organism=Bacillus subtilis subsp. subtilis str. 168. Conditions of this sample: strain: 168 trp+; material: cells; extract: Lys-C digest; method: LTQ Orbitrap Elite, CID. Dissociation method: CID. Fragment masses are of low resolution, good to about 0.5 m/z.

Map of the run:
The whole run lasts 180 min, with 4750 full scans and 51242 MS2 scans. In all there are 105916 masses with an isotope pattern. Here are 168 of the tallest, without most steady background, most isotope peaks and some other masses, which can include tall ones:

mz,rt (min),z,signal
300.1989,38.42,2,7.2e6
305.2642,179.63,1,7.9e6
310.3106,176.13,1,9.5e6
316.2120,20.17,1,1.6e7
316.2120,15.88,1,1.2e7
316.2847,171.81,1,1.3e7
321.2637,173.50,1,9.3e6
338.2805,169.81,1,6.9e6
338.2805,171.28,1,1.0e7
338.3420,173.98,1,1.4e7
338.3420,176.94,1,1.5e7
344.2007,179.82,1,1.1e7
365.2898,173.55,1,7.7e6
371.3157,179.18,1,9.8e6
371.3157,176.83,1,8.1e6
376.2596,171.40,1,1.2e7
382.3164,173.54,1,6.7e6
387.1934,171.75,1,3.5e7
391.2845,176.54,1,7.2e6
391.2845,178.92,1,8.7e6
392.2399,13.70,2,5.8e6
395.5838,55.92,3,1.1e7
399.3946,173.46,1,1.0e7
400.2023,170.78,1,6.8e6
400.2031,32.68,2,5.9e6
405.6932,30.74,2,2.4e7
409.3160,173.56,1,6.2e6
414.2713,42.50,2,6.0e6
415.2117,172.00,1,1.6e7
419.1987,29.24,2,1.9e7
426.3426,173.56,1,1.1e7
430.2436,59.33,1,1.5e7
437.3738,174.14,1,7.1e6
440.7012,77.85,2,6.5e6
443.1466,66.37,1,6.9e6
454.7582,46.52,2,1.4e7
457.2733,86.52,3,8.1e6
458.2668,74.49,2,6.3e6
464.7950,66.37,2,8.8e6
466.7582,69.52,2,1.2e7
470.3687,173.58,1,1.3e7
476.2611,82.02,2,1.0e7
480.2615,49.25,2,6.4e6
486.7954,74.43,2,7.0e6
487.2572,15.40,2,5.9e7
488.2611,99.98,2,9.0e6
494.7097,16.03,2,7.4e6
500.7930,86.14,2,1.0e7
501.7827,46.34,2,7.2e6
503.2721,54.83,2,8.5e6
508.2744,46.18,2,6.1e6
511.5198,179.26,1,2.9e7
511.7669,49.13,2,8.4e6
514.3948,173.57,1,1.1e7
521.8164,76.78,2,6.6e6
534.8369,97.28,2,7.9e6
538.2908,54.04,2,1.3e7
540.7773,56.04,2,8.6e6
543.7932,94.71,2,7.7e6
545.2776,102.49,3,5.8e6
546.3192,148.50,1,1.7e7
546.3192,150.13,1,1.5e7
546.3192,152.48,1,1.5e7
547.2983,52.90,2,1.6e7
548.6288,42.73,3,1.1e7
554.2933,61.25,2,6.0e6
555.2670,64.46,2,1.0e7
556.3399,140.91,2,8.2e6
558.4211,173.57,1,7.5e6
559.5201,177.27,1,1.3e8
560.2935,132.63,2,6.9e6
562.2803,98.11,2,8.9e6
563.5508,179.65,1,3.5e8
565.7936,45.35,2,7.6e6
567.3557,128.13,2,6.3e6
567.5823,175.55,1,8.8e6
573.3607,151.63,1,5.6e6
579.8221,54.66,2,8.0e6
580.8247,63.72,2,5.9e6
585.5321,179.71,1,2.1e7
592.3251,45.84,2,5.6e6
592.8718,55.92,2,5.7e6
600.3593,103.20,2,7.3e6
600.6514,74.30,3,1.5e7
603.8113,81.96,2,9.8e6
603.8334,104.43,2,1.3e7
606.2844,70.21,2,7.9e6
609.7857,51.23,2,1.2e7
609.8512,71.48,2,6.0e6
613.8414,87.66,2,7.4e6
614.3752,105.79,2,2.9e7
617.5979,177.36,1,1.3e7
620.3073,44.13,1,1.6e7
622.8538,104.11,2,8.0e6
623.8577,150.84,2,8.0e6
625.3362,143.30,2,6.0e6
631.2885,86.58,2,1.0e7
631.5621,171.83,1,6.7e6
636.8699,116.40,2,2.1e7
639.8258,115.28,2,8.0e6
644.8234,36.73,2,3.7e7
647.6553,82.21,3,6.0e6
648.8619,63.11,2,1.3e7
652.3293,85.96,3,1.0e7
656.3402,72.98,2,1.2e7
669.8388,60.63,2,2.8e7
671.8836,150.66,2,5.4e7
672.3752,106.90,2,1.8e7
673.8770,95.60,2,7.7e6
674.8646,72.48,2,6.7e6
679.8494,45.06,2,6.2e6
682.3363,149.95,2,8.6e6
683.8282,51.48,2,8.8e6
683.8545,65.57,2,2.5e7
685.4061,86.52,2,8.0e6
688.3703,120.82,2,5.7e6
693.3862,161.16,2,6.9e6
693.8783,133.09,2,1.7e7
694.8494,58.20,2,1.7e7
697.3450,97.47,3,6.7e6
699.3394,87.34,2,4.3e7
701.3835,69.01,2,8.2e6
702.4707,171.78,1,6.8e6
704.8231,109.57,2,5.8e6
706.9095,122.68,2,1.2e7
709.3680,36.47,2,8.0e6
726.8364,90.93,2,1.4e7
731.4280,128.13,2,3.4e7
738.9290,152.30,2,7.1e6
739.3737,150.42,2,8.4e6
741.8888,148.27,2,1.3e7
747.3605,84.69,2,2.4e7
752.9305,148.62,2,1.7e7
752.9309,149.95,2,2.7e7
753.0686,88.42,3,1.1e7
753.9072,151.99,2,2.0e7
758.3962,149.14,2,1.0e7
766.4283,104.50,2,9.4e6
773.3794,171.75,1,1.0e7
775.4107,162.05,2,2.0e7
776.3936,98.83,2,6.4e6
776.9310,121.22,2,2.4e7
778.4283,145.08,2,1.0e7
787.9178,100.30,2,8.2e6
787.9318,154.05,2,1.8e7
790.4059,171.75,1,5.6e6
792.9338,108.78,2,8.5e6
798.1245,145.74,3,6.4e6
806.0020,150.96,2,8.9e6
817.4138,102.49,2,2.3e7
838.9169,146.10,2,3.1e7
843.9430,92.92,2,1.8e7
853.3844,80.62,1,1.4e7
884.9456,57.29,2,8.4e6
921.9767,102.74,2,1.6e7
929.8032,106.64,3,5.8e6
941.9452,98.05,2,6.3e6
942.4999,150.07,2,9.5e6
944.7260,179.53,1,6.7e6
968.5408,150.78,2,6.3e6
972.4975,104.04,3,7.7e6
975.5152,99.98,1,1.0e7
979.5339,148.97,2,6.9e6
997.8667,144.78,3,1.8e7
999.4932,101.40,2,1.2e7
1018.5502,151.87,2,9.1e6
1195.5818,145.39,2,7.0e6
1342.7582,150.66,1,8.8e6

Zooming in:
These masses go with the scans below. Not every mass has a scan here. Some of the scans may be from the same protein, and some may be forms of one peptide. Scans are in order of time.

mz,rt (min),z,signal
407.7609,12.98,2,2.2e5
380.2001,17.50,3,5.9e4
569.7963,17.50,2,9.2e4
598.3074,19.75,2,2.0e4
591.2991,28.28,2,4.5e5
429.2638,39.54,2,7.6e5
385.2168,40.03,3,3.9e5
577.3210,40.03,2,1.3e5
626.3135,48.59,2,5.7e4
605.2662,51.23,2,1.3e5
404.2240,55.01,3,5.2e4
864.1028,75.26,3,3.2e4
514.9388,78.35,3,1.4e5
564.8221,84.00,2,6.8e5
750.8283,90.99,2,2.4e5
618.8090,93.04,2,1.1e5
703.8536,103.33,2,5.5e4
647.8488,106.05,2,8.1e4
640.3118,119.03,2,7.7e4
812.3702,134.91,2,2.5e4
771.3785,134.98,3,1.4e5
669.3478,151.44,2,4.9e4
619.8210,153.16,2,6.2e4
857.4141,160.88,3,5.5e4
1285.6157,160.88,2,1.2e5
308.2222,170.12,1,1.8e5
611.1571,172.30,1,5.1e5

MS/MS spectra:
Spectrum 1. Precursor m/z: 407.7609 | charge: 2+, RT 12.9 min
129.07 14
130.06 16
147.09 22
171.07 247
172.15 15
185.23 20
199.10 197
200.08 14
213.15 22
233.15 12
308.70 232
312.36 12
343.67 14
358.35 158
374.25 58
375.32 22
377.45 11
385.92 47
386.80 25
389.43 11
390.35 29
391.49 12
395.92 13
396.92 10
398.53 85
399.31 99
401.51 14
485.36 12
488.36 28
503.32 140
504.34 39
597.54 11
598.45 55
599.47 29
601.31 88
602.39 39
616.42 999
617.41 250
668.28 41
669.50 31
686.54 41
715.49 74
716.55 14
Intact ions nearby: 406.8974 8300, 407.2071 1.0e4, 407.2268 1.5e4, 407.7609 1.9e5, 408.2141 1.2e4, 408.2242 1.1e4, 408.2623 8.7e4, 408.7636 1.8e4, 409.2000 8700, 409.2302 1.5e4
Interpretation: VVLERAK 99%
Ion assignments:
y_1: 147.09
y_3: 374.25
y_4: 503.32
y_5: 616.42
y_5²⁺: 308.70
y_6: 715.49
y_6²⁺: 358.35
b_2: 199.10
b_6: 668.28
y_5-H2O: 598.45
a_2: 171.07
precursor-H2O²⁺: 398.53
y_4 13C: 504.34
y_5-H2O 13C: 599.47
y_5 13C: 617.41
y_6 13C: 716.55

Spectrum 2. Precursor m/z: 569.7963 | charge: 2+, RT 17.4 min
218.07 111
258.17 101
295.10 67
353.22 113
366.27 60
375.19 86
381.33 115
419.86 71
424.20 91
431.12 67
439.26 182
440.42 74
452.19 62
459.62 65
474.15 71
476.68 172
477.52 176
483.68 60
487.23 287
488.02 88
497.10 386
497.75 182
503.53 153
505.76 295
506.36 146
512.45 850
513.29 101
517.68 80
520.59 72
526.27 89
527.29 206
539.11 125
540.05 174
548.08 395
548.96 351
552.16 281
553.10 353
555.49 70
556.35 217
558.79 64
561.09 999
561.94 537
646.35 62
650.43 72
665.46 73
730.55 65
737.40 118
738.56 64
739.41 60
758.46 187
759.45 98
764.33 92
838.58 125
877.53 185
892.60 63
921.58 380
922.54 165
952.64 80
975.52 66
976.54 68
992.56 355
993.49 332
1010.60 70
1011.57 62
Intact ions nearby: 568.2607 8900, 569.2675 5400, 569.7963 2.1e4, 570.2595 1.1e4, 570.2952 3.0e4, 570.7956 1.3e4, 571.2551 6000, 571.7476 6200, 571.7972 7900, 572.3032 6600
Interpretation: DANTSRIYAK 99%
Ion assignments:
y_2: 218.07
y_3: 381.33
y_5: 650.43
y_6: 737.40
y_7: 838.58
y_7²⁺: 419.86
y_8: 952.64
y_9²⁺: 512.45
b_7: 758.46
b_8: 921.58
b_9: 992.56
b_9²⁺: 497.10
b_9-NH3: 975.52
a_7: 730.55
precursor-H2O²⁺: 561.09
y_6 13C: 738.56
b_7 13C: 759.45
b_8 13C: 922.54

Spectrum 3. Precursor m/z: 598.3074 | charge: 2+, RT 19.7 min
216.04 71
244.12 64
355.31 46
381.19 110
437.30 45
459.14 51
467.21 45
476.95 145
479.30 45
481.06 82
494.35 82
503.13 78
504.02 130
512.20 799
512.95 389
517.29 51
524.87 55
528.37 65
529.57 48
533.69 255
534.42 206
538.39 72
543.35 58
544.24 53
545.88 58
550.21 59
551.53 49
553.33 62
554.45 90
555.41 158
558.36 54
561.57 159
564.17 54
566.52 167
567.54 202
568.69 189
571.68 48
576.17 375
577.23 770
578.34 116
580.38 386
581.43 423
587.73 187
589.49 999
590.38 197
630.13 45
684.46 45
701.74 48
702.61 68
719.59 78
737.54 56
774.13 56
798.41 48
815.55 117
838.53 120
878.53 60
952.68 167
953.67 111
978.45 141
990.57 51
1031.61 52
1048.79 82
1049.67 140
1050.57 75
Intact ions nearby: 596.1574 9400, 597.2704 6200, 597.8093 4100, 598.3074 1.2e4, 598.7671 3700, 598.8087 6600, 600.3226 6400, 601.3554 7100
Against scan 2, this peptide measures about 57.02 Da heavier. Shared peaks include that scan's y_3, y_6, y_7, y_8 and y_9²⁺. Moved by the same mass: scan 2's b_7 to 815.55, b_8 to 978.45, b_9 to 1049.67.
Interpretation: [Carbamidomethyl]-DANTSRIYAK 85%
Ion assignments:
y_3: 381.19
y_4: 494.35
y_6: 737.54
y_7: 838.53
y_8: 952.68
y_8²⁺: 476.95
y_9²⁺: 512.20
b_2: 244.12
b_7: 815.55
b_8: 978.45
b_9: 1049.67
y_6-H2O: 719.59
b_5-H2O: 528.37
b_6-H2O: 684.46
b_7-NH3: 798.41
b_9-H2O: 1031.61
precursor-H2O²⁺: 589.49
y_8 13C: 953.67
b_9 13C: 1050.57

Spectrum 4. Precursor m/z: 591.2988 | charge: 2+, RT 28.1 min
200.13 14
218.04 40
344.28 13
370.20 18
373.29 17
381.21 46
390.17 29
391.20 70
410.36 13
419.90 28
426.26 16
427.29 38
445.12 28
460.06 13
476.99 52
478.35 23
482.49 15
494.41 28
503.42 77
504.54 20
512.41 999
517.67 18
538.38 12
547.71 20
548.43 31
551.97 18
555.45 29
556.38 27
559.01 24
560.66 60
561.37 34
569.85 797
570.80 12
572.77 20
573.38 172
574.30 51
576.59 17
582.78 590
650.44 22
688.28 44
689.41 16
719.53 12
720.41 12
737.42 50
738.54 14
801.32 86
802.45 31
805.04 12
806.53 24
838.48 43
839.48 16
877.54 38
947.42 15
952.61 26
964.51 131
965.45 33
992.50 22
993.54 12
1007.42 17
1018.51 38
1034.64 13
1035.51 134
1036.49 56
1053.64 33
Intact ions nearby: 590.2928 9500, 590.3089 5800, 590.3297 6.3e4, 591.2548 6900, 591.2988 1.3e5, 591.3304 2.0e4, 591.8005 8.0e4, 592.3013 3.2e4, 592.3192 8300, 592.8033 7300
Compared with scan 3, this peptide measures about 14.02 Da lighter. The peaks in common include that scan's y_3, y_4, y_6, y_7, y_8 and y_9²⁺. Moved by the same mass: scan 3's b_7 to 801.32, b_8 to 964.51, b_9 to 1035.51.
Interpretation: [Carbamyl]-DANTSRIYAK 90%
Ion assignments:
y_2: 218.04
y_3: 381.21
y_4: 494.41
y_5: 650.44
y_6: 737.42
y_7: 838.48
y_7²⁺: 419.90
y_8: 952.61
y_9²⁺: 512.41
b_4: 445.12
b_6: 688.28
b_7: 801.32
b_8: 964.51
b_9: 1035.51
b_4-H2O: 427.29
b_9-NH3: 1018.51
precursor-H2O²⁺: 582.78
b_6 13C: 689.41
y_6 13C: 738.54
b_7 13C: 802.45
y_7 13C: 839.48
b_8 13C: 965.45
b_9 13C: 1036.49

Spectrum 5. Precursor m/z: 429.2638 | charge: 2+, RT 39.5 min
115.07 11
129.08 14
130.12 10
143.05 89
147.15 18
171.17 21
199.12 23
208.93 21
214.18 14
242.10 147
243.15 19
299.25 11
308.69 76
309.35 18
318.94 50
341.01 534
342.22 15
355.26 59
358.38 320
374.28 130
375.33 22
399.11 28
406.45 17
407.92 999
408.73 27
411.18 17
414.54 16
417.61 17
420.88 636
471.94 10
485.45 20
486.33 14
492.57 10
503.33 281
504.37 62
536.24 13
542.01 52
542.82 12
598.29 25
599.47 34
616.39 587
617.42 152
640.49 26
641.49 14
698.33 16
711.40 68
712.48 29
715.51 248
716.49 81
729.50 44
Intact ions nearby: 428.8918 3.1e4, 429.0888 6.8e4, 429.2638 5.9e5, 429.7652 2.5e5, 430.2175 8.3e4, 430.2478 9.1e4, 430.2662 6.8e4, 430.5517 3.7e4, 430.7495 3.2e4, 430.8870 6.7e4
Relative to scan 1, the neutral mass is about 43.01 Da heavier. Recurring here: that scan's y_1, y_3, y_4, y_5, y_5²⁺, y_6 and y_6²⁺. Shifted by that mass: scan 1's b_2 to 242.10, b_6 to 711.40.
Interpretation: [Carbamyl]-VVLERAK 80%
Ion assignments:
y_1: 147.15
y_3: 374.28
y_4: 503.33
y_5: 616.39
y_5²⁺: 308.69
y_6: 715.51
y_6²⁺: 358.38
b_1: 143.05
b_2: 242.10
b_3: 355.26
b_5: 640.49
b_6: 711.40
y_4-H2O: 485.45
y_5-H2O: 598.29
y_3 13C: 375.33
y_4 13C: 504.37
y_5 13C: 617.42
b_5 13C: 641.49
b_6 13C: 712.48
y_6 13C: 716.49

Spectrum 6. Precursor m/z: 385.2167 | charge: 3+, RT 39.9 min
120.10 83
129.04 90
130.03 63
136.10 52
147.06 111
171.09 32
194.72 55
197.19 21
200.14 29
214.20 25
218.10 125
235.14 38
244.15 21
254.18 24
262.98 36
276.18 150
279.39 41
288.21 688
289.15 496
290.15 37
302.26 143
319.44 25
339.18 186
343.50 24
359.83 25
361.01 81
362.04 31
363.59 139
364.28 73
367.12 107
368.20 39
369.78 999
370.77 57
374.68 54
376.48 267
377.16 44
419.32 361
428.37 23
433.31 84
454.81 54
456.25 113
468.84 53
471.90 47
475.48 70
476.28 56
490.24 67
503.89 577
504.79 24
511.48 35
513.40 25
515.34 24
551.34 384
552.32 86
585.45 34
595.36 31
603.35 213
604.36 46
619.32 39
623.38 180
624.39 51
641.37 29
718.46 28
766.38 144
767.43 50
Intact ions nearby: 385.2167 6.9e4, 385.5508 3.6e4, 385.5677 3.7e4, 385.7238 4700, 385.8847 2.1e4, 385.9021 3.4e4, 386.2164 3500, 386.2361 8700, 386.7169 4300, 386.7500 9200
Interpretation: FGREIYVAAK 99%
Ion assignments:
y_1: 147.06
y_2: 218.10
y_3: 289.15
y_5: 551.34
y_5²⁺: 276.18
y_9²⁺: 503.89
b_4: 490.24
b_5: 603.35
b_5²⁺: 302.26
b_6: 766.38
b_7²⁺: 433.31
b_8²⁺: 468.84
y_1-H2O: 129.04
y_2-H2O: 200.14
imm(F): 120.10
imm(Y): 136.10
y_5 13C: 552.32
b_5 13C: 604.36
b_6 13C: 767.43

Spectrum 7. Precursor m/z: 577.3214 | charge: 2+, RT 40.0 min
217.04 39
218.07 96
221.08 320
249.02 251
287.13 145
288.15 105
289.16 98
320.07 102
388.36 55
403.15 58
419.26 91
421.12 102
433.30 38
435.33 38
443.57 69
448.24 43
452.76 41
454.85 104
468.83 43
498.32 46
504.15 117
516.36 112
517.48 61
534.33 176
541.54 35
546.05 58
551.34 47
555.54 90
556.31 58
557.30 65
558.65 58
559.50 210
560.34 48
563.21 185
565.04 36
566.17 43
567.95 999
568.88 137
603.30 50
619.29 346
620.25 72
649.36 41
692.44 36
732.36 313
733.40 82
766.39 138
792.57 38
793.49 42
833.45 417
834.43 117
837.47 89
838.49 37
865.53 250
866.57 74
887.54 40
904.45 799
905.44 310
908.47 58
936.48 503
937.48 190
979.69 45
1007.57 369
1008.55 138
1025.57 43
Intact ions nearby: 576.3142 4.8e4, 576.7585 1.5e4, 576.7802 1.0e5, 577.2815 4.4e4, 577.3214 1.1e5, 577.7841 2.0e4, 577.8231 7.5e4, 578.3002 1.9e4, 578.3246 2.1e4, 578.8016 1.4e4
Same neutral mass as scan 6, in a different charge state and at about the same time. Shared peaks include scan 6's b_5, b_6, y_2 and y_5.
Interpretation: FGREIYVAAK 99%
Ion assignments:
y_2: 218.07
y_4: 388.36
y_5: 551.34
y_7: 793.49
b_5: 603.30
b_6: 766.39
b_7: 865.53
b_8: 936.48
b_9: 1007.57
y_5-NH3: 534.33
a_7: 837.47
a_8: 908.47
y_9²⁺ or b_9²⁺: 504.15
precursor-H2O²⁺: 567.95
b_7 13C: 866.57
b_8 13C: 937.48
b_9 13C: 1008.55

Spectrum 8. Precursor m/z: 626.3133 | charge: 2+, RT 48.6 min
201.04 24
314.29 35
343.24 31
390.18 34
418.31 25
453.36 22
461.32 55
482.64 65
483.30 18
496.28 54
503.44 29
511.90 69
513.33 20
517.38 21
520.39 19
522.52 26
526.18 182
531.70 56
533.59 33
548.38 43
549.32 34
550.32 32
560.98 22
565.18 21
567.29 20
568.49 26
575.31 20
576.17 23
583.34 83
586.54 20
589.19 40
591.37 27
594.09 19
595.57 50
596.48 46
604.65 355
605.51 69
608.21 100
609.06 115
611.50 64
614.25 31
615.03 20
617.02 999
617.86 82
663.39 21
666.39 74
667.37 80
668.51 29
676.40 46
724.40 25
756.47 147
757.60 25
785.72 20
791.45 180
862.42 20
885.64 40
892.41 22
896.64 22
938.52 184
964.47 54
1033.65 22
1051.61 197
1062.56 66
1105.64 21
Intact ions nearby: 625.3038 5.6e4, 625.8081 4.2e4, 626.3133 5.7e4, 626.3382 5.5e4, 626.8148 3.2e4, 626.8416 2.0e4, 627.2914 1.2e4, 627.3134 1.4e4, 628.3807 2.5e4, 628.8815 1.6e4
Interpretation: TVIFDQSANEK 99%
Ion assignments:
y_3: 390.18
y_8: 938.52
y_9: 1051.61
y_9²⁺: 526.18
b_3: 314.29
b_8: 862.42
b_10: 1105.64
y_9-H2O: 1033.65
y_7 or b_7: 791.45
precursor-H2O²⁺: 617.02

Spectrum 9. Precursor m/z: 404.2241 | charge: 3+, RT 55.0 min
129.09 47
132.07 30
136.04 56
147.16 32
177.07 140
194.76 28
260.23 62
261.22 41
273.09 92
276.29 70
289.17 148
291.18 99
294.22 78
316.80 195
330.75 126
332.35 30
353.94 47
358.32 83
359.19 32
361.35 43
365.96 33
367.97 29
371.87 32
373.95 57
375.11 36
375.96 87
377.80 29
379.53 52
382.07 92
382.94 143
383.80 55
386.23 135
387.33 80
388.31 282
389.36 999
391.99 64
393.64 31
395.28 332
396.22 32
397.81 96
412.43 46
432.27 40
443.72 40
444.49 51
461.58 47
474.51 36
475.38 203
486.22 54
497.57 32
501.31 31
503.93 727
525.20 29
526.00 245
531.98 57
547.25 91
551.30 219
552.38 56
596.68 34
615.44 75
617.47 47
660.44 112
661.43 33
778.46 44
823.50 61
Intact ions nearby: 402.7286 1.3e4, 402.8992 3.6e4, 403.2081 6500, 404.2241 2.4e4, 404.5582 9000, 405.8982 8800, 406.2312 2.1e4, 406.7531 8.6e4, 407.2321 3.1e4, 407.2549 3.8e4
Against scan 6, this peptide measures about 57.02 Da heavier. Shared peaks include scan 6's y_1, y_3, y_5, y_5²⁺ and y_9²⁺. Shifted by that mass, divided by the ion's charge: scan 6's b_4 to 547.25, b_5 to 660.44, b_5²⁺ to 330.75, b_6 to 823.50.
Interpretation: [Carbamidomethyl]-FGREIYVAAK 65%
Ion assignments:
y_1: 147.16
y_3: 289.17
y_4: 388.31
y_5: 551.30
y_5²⁺: 276.29
y_8²⁺: 475.38
y_9²⁺: 503.93
b_4: 547.25
b_5: 660.44
b_5²⁺: 330.75
b_6: 823.50
y_1-H2O: 129.09
a_1: 177.07
imm(Y): 136.04
y_5 13C: 552.38
b_5 13C: 661.43

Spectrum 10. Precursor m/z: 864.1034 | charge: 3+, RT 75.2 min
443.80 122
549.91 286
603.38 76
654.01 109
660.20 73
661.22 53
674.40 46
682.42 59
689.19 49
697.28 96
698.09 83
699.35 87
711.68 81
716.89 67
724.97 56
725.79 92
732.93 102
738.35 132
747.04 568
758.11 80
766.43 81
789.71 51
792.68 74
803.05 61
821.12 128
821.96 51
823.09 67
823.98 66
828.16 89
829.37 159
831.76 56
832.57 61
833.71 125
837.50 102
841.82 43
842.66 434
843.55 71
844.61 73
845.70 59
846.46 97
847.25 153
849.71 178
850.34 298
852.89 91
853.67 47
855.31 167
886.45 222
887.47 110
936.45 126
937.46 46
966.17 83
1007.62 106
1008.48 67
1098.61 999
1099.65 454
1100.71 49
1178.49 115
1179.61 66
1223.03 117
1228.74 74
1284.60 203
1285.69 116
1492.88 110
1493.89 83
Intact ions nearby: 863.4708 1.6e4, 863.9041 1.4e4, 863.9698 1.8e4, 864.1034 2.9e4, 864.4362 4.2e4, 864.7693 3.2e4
Against scan 7, this peptide measures about 1436.66 Da heavier. Shared peaks include scan 7's b_5, b_6, b_8 and b_9.
Interpretation: FGREIYVAAK[Carbamyl]QGEPDPESNQALK 90%
Ion assignments:
y_6: 660.20
y_8: 886.45
y_8²⁺: 443.80
y_10: 1098.61
y_10²⁺: 549.91
y_12: 1284.60
y_14²⁺: 792.68
y_15²⁺: 828.16
b_5: 603.38
b_6: 766.43
b_8: 936.45
b_9: 1007.62
b_10: 1178.49
b_11²⁺: 654.01
b_12²⁺: 682.42
b_13: 1492.88
b_13²⁺: 747.04
b_15²⁺: 852.89
b_17²⁺: 966.17
b_19³⁺: 711.68
b_22²⁺: 1223.03
a_7: 837.50
y_8 13C: 887.47
b_8 13C: 937.46
b_9 13C: 1008.48
y_10 13C: 1099.65
b_10 13C: 1179.61
y_12 13C: 1285.69
b_13 13C: 1493.89

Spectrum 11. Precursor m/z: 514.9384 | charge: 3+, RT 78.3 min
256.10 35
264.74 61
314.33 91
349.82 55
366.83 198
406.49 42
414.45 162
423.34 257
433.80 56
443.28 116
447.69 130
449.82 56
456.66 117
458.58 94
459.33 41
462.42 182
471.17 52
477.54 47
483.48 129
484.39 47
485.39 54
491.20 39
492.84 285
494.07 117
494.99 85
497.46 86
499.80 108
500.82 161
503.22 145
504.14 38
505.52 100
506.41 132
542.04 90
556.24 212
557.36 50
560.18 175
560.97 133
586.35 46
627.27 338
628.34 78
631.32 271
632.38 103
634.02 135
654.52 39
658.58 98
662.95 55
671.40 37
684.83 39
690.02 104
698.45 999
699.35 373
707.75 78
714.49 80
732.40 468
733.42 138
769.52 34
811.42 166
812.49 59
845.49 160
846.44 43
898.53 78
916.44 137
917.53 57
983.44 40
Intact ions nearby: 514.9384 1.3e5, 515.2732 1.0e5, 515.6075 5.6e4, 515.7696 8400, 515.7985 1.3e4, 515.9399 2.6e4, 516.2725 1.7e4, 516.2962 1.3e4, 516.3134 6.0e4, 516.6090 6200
Interpretation: [Carbamyl]-DRQIAALTAHFEK 75%
Ion assignments:
y_4: 560.18
y_5: 631.32
y_6: 732.40
y_6²⁺: 366.83
y_7: 845.49
y_8: 916.44
y_12³⁺: 462.42
b_3: 443.28
b_4: 556.24
b_5: 627.27
b_5²⁺: 314.33
b_6: 698.45
b_6²⁺: 349.82
b_7: 811.42
b_9: 983.44
b_8-H2O²⁺: 447.69
b_9-H2O²⁺: 483.48
b_12-H2O²⁺: 690.02
y_7²⁺ or y_3: 423.34
b_4 13C: 557.36
b_5 13C: 628.34
y_5 13C: 632.38
b_6 13C: 699.35
y_6 13C: 733.42
b_7 13C: 812.49
y_7 13C: 846.44
y_8 13C: 917.53

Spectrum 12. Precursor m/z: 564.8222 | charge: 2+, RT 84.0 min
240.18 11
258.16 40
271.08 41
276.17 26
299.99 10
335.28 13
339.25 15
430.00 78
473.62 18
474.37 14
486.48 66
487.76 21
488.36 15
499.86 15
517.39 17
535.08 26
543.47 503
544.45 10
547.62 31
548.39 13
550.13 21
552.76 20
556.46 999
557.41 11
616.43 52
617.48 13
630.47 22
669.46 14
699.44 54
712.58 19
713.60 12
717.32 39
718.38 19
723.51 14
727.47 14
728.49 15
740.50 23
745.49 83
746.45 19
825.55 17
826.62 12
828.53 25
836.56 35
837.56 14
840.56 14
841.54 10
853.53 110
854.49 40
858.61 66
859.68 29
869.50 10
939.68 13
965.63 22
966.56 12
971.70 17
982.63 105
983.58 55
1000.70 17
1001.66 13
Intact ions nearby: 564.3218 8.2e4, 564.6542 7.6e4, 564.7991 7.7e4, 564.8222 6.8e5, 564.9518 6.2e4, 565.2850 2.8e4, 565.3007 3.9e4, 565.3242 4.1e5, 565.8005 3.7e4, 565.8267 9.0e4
Interpretation: [Carbamyl]-NIIERAIEK 85%
Ion assignments:
y_2: 276.17
y_5: 616.43
y_6: 745.49
y_7: 858.61
y_7²⁺: 430.00
y_8²⁺: 486.48
b_2: 271.08
b_6: 740.50
b_7: 853.53
b_8: 982.63
y_2-H2O: 258.16
b_7-NH3: 836.56
b_8-NH3: 965.63
y_5 13C: 617.48
y_6 13C: 746.45
b_7-NH3 13C: 837.56
b_7 13C: 854.49
y_7 13C: 859.68
b_8-NH3 13C: 966.56
b_8 13C: 983.58

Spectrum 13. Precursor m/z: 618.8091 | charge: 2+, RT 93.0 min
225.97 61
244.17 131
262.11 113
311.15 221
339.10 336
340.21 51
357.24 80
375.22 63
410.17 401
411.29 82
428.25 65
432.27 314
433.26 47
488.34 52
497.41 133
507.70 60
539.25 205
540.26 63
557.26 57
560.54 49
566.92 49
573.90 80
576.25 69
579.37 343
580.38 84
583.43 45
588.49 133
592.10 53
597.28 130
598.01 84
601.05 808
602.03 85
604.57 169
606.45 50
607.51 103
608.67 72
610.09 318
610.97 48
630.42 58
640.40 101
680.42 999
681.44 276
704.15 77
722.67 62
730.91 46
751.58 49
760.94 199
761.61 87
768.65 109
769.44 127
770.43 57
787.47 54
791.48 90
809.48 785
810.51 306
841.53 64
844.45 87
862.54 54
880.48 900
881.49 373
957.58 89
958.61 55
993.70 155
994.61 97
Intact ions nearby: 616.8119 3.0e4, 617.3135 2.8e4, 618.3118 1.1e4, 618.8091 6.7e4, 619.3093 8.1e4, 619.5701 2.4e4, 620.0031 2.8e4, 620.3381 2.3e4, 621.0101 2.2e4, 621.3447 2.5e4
Interpretation: ENIAETFGLDK 99%
Ion assignments:
y_2: 262.11
y_3: 375.22
y_4: 432.27
y_5: 579.37
y_6: 680.42
y_7: 809.48
y_8: 880.48
y_9: 993.70
y_9²⁺: 497.41
b_2: 244.17
b_3: 357.24
b_4: 428.25
b_5: 557.26
y_7-H2O: 791.48
b_4-H2O: 410.17
b_5-H2O: 539.25
b_6-H2O: 640.40
b_7-H2O: 787.47
b_8-H2O: 844.45
b_9-H2O: 957.58
a_6: 630.42
precursor-H2O²⁺: 610.09
y_4 13C: 433.26
y_5 13C: 580.38
y_6 13C: 681.44
y_7 13C: 810.51
y_8 13C: 881.49
y_9 13C: 994.61

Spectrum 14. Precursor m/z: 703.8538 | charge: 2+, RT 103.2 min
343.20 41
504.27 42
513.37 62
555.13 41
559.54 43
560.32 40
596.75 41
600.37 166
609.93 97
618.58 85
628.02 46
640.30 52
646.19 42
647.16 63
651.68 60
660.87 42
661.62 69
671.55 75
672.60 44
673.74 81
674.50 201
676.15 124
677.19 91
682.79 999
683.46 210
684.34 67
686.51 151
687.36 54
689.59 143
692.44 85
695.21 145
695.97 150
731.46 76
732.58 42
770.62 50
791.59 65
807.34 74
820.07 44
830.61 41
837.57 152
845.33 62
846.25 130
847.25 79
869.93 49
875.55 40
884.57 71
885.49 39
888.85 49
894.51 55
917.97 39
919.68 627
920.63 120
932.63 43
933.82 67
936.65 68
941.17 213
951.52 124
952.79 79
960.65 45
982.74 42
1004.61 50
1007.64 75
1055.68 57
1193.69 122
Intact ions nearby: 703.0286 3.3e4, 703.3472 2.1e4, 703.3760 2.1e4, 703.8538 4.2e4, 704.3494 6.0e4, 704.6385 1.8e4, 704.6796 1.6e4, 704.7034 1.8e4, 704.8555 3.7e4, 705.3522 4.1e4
Interpretation: [Carbamyl]-AVELGYMPQEVK 40%
Ion assignments:
y_5: 600.37
y_6: 731.46
y_7: 894.51
y_8: 951.52
y_10: 1193.69
b_3: 343.20
b_5: 513.37
b_7: 807.34
precursor-H2O²⁺: 695.21
y_6 13C: 732.58

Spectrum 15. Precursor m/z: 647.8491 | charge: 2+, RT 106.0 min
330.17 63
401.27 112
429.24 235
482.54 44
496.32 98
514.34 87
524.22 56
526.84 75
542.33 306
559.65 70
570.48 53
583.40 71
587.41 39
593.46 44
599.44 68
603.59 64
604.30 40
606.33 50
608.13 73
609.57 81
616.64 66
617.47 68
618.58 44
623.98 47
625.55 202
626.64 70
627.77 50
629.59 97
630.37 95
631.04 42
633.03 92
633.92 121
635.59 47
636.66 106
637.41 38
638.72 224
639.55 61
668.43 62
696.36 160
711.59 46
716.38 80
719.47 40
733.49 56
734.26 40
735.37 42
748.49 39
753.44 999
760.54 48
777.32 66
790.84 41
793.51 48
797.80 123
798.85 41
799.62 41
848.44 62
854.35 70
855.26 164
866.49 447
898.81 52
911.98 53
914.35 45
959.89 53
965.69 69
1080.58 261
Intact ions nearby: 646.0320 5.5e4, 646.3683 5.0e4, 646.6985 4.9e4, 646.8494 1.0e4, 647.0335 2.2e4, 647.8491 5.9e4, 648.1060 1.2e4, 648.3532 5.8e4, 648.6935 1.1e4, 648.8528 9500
Interpretation: ITDVLGSIDFSK 99%
Ion assignments:
y_4: 496.32
y_6: 696.36
y_7: 753.44
y_8: 866.49
y_10: 1080.58
b_3: 330.17
b_4: 429.24
b_5: 542.33
b_6: 599.44
y_7-H2O: 735.37
y_8-H2O: 848.44
b_7-H2O: 668.43
a_4: 401.27
a_5: 514.34
precursor-H2O²⁺: 638.72

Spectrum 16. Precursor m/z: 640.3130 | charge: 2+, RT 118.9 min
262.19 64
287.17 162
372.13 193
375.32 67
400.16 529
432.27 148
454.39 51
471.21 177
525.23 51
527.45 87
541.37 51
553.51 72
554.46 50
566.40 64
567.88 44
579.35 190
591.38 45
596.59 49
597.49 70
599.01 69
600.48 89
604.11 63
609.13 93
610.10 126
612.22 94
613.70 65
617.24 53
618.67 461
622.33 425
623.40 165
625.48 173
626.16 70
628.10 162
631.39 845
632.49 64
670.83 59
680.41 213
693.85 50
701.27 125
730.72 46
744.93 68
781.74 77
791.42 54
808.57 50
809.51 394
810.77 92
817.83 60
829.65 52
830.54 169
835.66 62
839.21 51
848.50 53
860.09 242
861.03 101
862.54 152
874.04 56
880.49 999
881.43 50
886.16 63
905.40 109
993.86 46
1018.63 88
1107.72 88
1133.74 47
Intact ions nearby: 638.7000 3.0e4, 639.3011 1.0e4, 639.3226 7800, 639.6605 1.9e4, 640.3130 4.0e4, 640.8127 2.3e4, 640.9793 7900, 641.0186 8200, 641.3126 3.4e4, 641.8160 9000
Relative to scan 13, this peptide measures about 43.01 Da heavier. The peaks in common include scan 13's y_2, y_3, y_4, y_5, y_6, y_7 and y_8. Moved by the same mass: scan 13's b_2 to 287.17, b_3 to 400.16, b_4 to 471.21.
Interpretation: [Carbamyl]-ENIAETFGLDK 90%
Ion assignments:
y_2: 262.19
y_3: 375.32
y_4: 432.27
y_5: 579.35
y_6: 680.41
y_7: 809.51
y_8: 880.49
y_10: 1107.72
b_2: 287.17
b_3: 400.16
b_4: 471.21
b_6: 701.27
b_7: 848.50
b_8: 905.40
b_9: 1018.63
y_7-H2O: 791.42
y_8-H2O: 862.54
a_3: 372.13
precursor-H2O²⁺: 631.39
y_8 13C: 881.43

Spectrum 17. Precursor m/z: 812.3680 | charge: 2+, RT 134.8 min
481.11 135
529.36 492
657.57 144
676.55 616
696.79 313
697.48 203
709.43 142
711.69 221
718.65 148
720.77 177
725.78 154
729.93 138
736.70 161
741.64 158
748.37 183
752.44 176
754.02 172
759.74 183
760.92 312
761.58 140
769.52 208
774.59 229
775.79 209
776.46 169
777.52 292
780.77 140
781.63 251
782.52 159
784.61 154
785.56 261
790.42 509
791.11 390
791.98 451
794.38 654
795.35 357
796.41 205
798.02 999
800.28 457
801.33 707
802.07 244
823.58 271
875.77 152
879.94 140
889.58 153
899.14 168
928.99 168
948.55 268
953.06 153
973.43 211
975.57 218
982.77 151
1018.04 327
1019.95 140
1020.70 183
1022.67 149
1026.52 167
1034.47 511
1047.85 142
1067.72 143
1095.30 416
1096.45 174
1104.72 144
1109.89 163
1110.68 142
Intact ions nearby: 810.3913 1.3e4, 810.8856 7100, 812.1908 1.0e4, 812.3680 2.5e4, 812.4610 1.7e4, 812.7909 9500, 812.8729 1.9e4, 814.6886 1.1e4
Interpretation: none found

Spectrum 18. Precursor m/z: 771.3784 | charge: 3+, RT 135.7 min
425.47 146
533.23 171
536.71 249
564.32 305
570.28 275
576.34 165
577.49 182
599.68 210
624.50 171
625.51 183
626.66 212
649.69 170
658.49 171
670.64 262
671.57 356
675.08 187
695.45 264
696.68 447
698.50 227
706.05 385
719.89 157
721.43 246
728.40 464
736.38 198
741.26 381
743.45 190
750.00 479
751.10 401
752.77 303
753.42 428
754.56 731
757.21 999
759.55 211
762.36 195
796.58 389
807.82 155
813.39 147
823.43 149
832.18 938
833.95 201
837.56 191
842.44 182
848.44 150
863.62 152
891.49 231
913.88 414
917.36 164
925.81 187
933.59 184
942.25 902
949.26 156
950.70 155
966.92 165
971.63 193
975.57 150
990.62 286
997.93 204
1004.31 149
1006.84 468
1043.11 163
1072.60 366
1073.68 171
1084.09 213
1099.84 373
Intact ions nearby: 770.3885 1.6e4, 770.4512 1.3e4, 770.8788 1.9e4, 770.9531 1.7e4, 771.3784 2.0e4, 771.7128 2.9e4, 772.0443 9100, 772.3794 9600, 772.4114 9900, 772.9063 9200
Interpretation: [Carbamyl]-AADEGYASYRLPIDTIAEWK 75%
Ion assignments:
y_4: 533.23
y_8: 975.57
y_9: 1072.60
y_12²⁺: 752.77
y_13²⁺: 796.58
y_14²⁺: 832.18
y_15²⁺: 913.88
y_16²⁺: 942.25
y_17²⁺: 1006.84
y_19²⁺: 1099.84
b_7: 721.43
b_10²⁺: 564.32
b_15²⁺: 833.95
b_18²⁺: 990.62
y_11²⁺ or y_17³⁺: 671.57
y_9 13C: 1073.68

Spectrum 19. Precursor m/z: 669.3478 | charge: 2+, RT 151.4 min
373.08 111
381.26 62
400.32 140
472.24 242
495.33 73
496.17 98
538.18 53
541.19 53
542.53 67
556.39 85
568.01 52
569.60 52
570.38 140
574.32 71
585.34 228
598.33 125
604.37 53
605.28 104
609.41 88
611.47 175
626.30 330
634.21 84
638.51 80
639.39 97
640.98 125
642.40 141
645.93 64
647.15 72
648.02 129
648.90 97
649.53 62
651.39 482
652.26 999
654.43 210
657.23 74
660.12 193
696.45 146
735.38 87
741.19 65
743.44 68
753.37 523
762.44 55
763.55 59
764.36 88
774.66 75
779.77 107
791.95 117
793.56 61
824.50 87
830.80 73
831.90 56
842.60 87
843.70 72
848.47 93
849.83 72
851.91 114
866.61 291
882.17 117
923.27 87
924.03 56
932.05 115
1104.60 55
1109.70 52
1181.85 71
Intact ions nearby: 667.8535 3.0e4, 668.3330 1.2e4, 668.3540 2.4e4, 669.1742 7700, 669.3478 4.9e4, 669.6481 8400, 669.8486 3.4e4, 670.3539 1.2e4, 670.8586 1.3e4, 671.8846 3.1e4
Relative to scan 15, the neutral mass is about 43.00 Da heavier. Recurring here: scan 15's y_4, y_6, y_7 and y_8. Shifted by that mass: scan 15's b_3 to 373.08, b_4 to 472.24, b_5 to 585.34, b_6 to 642.40.
Interpretation: [Carbamyl]-ITDVLGSIDFSK 85%
Ion assignments:
y_3: 381.26
y_4: 496.17
y_5: 609.41
y_6: 696.45
y_7: 753.37
y_8: 866.61
b_3: 373.08
b_4: 472.24
b_5: 585.34
b_6: 642.40
b_8: 842.60
b_10: 1104.60
y_7-H2O: 735.38
y_8-H2O: 848.47
b_8-H2O: 824.50

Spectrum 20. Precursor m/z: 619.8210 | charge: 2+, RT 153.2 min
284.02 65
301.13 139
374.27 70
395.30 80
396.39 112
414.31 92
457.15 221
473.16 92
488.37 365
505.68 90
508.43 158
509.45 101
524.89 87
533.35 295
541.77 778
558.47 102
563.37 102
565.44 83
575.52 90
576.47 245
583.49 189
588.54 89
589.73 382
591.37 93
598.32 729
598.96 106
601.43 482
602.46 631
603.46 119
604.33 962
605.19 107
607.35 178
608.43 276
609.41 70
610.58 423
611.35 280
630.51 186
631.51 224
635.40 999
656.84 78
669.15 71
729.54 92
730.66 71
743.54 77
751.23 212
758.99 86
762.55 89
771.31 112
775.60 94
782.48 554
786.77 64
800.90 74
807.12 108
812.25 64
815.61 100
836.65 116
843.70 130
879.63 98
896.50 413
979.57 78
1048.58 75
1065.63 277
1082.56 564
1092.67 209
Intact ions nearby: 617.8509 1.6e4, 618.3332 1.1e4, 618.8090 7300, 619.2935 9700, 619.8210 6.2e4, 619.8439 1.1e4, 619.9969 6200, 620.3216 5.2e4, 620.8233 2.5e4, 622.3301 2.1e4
Interpretation: [Carbamyl]-IWNFFNNLK 90%
Ion assignments:
y_3: 374.27
y_4: 488.37
y_5: 635.40
y_6: 782.48
y_7: 896.50
y_8: 1082.56
y_8²⁺: 541.77
b_3: 457.15
b_4: 604.33
b_7: 979.57
b_8: 1092.67
precursor-H2O²⁺: 610.58
b_4 13C: 605.19

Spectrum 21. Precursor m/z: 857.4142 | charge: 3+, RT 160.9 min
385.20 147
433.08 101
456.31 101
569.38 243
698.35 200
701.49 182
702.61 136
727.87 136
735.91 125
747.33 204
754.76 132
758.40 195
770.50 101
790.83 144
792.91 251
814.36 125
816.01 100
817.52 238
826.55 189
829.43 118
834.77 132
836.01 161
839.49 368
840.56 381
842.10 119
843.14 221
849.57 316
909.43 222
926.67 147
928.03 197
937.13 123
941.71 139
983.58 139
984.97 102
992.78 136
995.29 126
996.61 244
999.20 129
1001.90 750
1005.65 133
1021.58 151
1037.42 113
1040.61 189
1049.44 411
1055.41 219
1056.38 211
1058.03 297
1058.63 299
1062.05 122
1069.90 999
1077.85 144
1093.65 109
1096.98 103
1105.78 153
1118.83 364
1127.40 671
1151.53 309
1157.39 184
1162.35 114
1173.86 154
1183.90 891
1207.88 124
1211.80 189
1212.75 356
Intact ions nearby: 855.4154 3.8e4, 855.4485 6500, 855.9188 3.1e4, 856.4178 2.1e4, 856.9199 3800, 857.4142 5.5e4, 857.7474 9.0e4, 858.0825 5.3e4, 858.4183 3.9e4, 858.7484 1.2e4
Interpretation: [Carbamyl]-LIDALEDLEDVQQVYHNVDLGE 85%
Ion assignments:
y_4: 433.08
y_13²⁺: 758.40
y_16²⁺: 937.13
y_17²⁺: 1001.90
y_18²⁺: 1058.03
y_19²⁺: 1093.65
y_21²⁺: 1207.88
b_3: 385.20
b_4: 456.31
b_5: 569.38
b_6: 698.35
b_9: 1055.41
b_18²⁺: 1069.90
b_19²⁺: 1127.40
b_20²⁺: 1183.90
b_9-H2O: 1037.42

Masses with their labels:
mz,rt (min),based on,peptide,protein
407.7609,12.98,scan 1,VVLERAK,yeeI
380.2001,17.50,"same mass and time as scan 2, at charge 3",DANTSRIYAK,yeeI
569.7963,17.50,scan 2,DANTSRIYAK,yeeI
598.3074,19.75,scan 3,[Carbamidomethyl]-DANTSRIYAK,yeeI
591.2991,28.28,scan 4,[Carbamyl]-DANTSRIYAK,yeeI
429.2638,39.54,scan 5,[Carbamyl]-VVLERAK (uncertain),"yeeI, if the peptide is right"
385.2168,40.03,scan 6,FGREIYVAAK,yeeI
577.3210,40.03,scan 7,FGREIYVAAK,yeeI
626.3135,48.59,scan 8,TVIFDQSANEK,yopQ
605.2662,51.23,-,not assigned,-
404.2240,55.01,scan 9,[Carbamidomethyl]-FGREIYVAAK (uncertain),"yeeI, if the peptide is right"
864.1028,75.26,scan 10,FGREIYVAAK[Carbamyl]QGEPDPESNQALK,yeeI
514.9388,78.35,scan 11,[Carbamyl]-DRQIAALTAHFEK (uncertain),"ydgI, if the peptide is right"
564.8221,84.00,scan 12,[Carbamyl]-NIIERAIEK,yeeI
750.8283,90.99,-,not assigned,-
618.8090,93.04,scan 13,ENIAETFGLDK,ydgI
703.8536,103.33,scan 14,[Carbamyl]-AVELGYMPQEVK (only a guess),"ydgI, if the peptide is right"
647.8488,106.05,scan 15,ITDVLGSIDFSK,yopQ
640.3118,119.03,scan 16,[Carbamyl]-ENIAETFGLDK,ydgI
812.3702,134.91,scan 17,not assigned,-
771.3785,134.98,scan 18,[Carbamyl]-AADEGYASYRLPIDTIAEWK (uncertain),"ydgI, if the peptide is right"
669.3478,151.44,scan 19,[Carbamyl]-ITDVLGSIDFSK,yopQ
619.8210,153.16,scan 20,[Carbamyl]-IWNFFNNLK,yopQ
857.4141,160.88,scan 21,[Carbamyl]-LIDALEDLEDVQQVYHNVDLGE,yeeI
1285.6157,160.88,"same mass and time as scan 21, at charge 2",[Carbamyl]-LIDALEDLEDVQQVYHNVDLGE,yeeI
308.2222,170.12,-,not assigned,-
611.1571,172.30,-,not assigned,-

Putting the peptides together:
- Scans 1, 2, 3, 4, 6, 7, 10, 12 and 21: 6 peptides of Probable transcriptional regulatory protein YeeI (yeeI, O31509). These scans cover residues 16-55, 62-70 and 218-239 of its 239 residues. Scans 5 and 9 may belong here too.
- Scans 8, 15, 19 and 20: 3 peptides of SPbeta prophage-derived uncharacterized protein YopQ (yopQ, O34448). These scans cover residues 2-12, 415-426 and 449-457 of its 460 residues.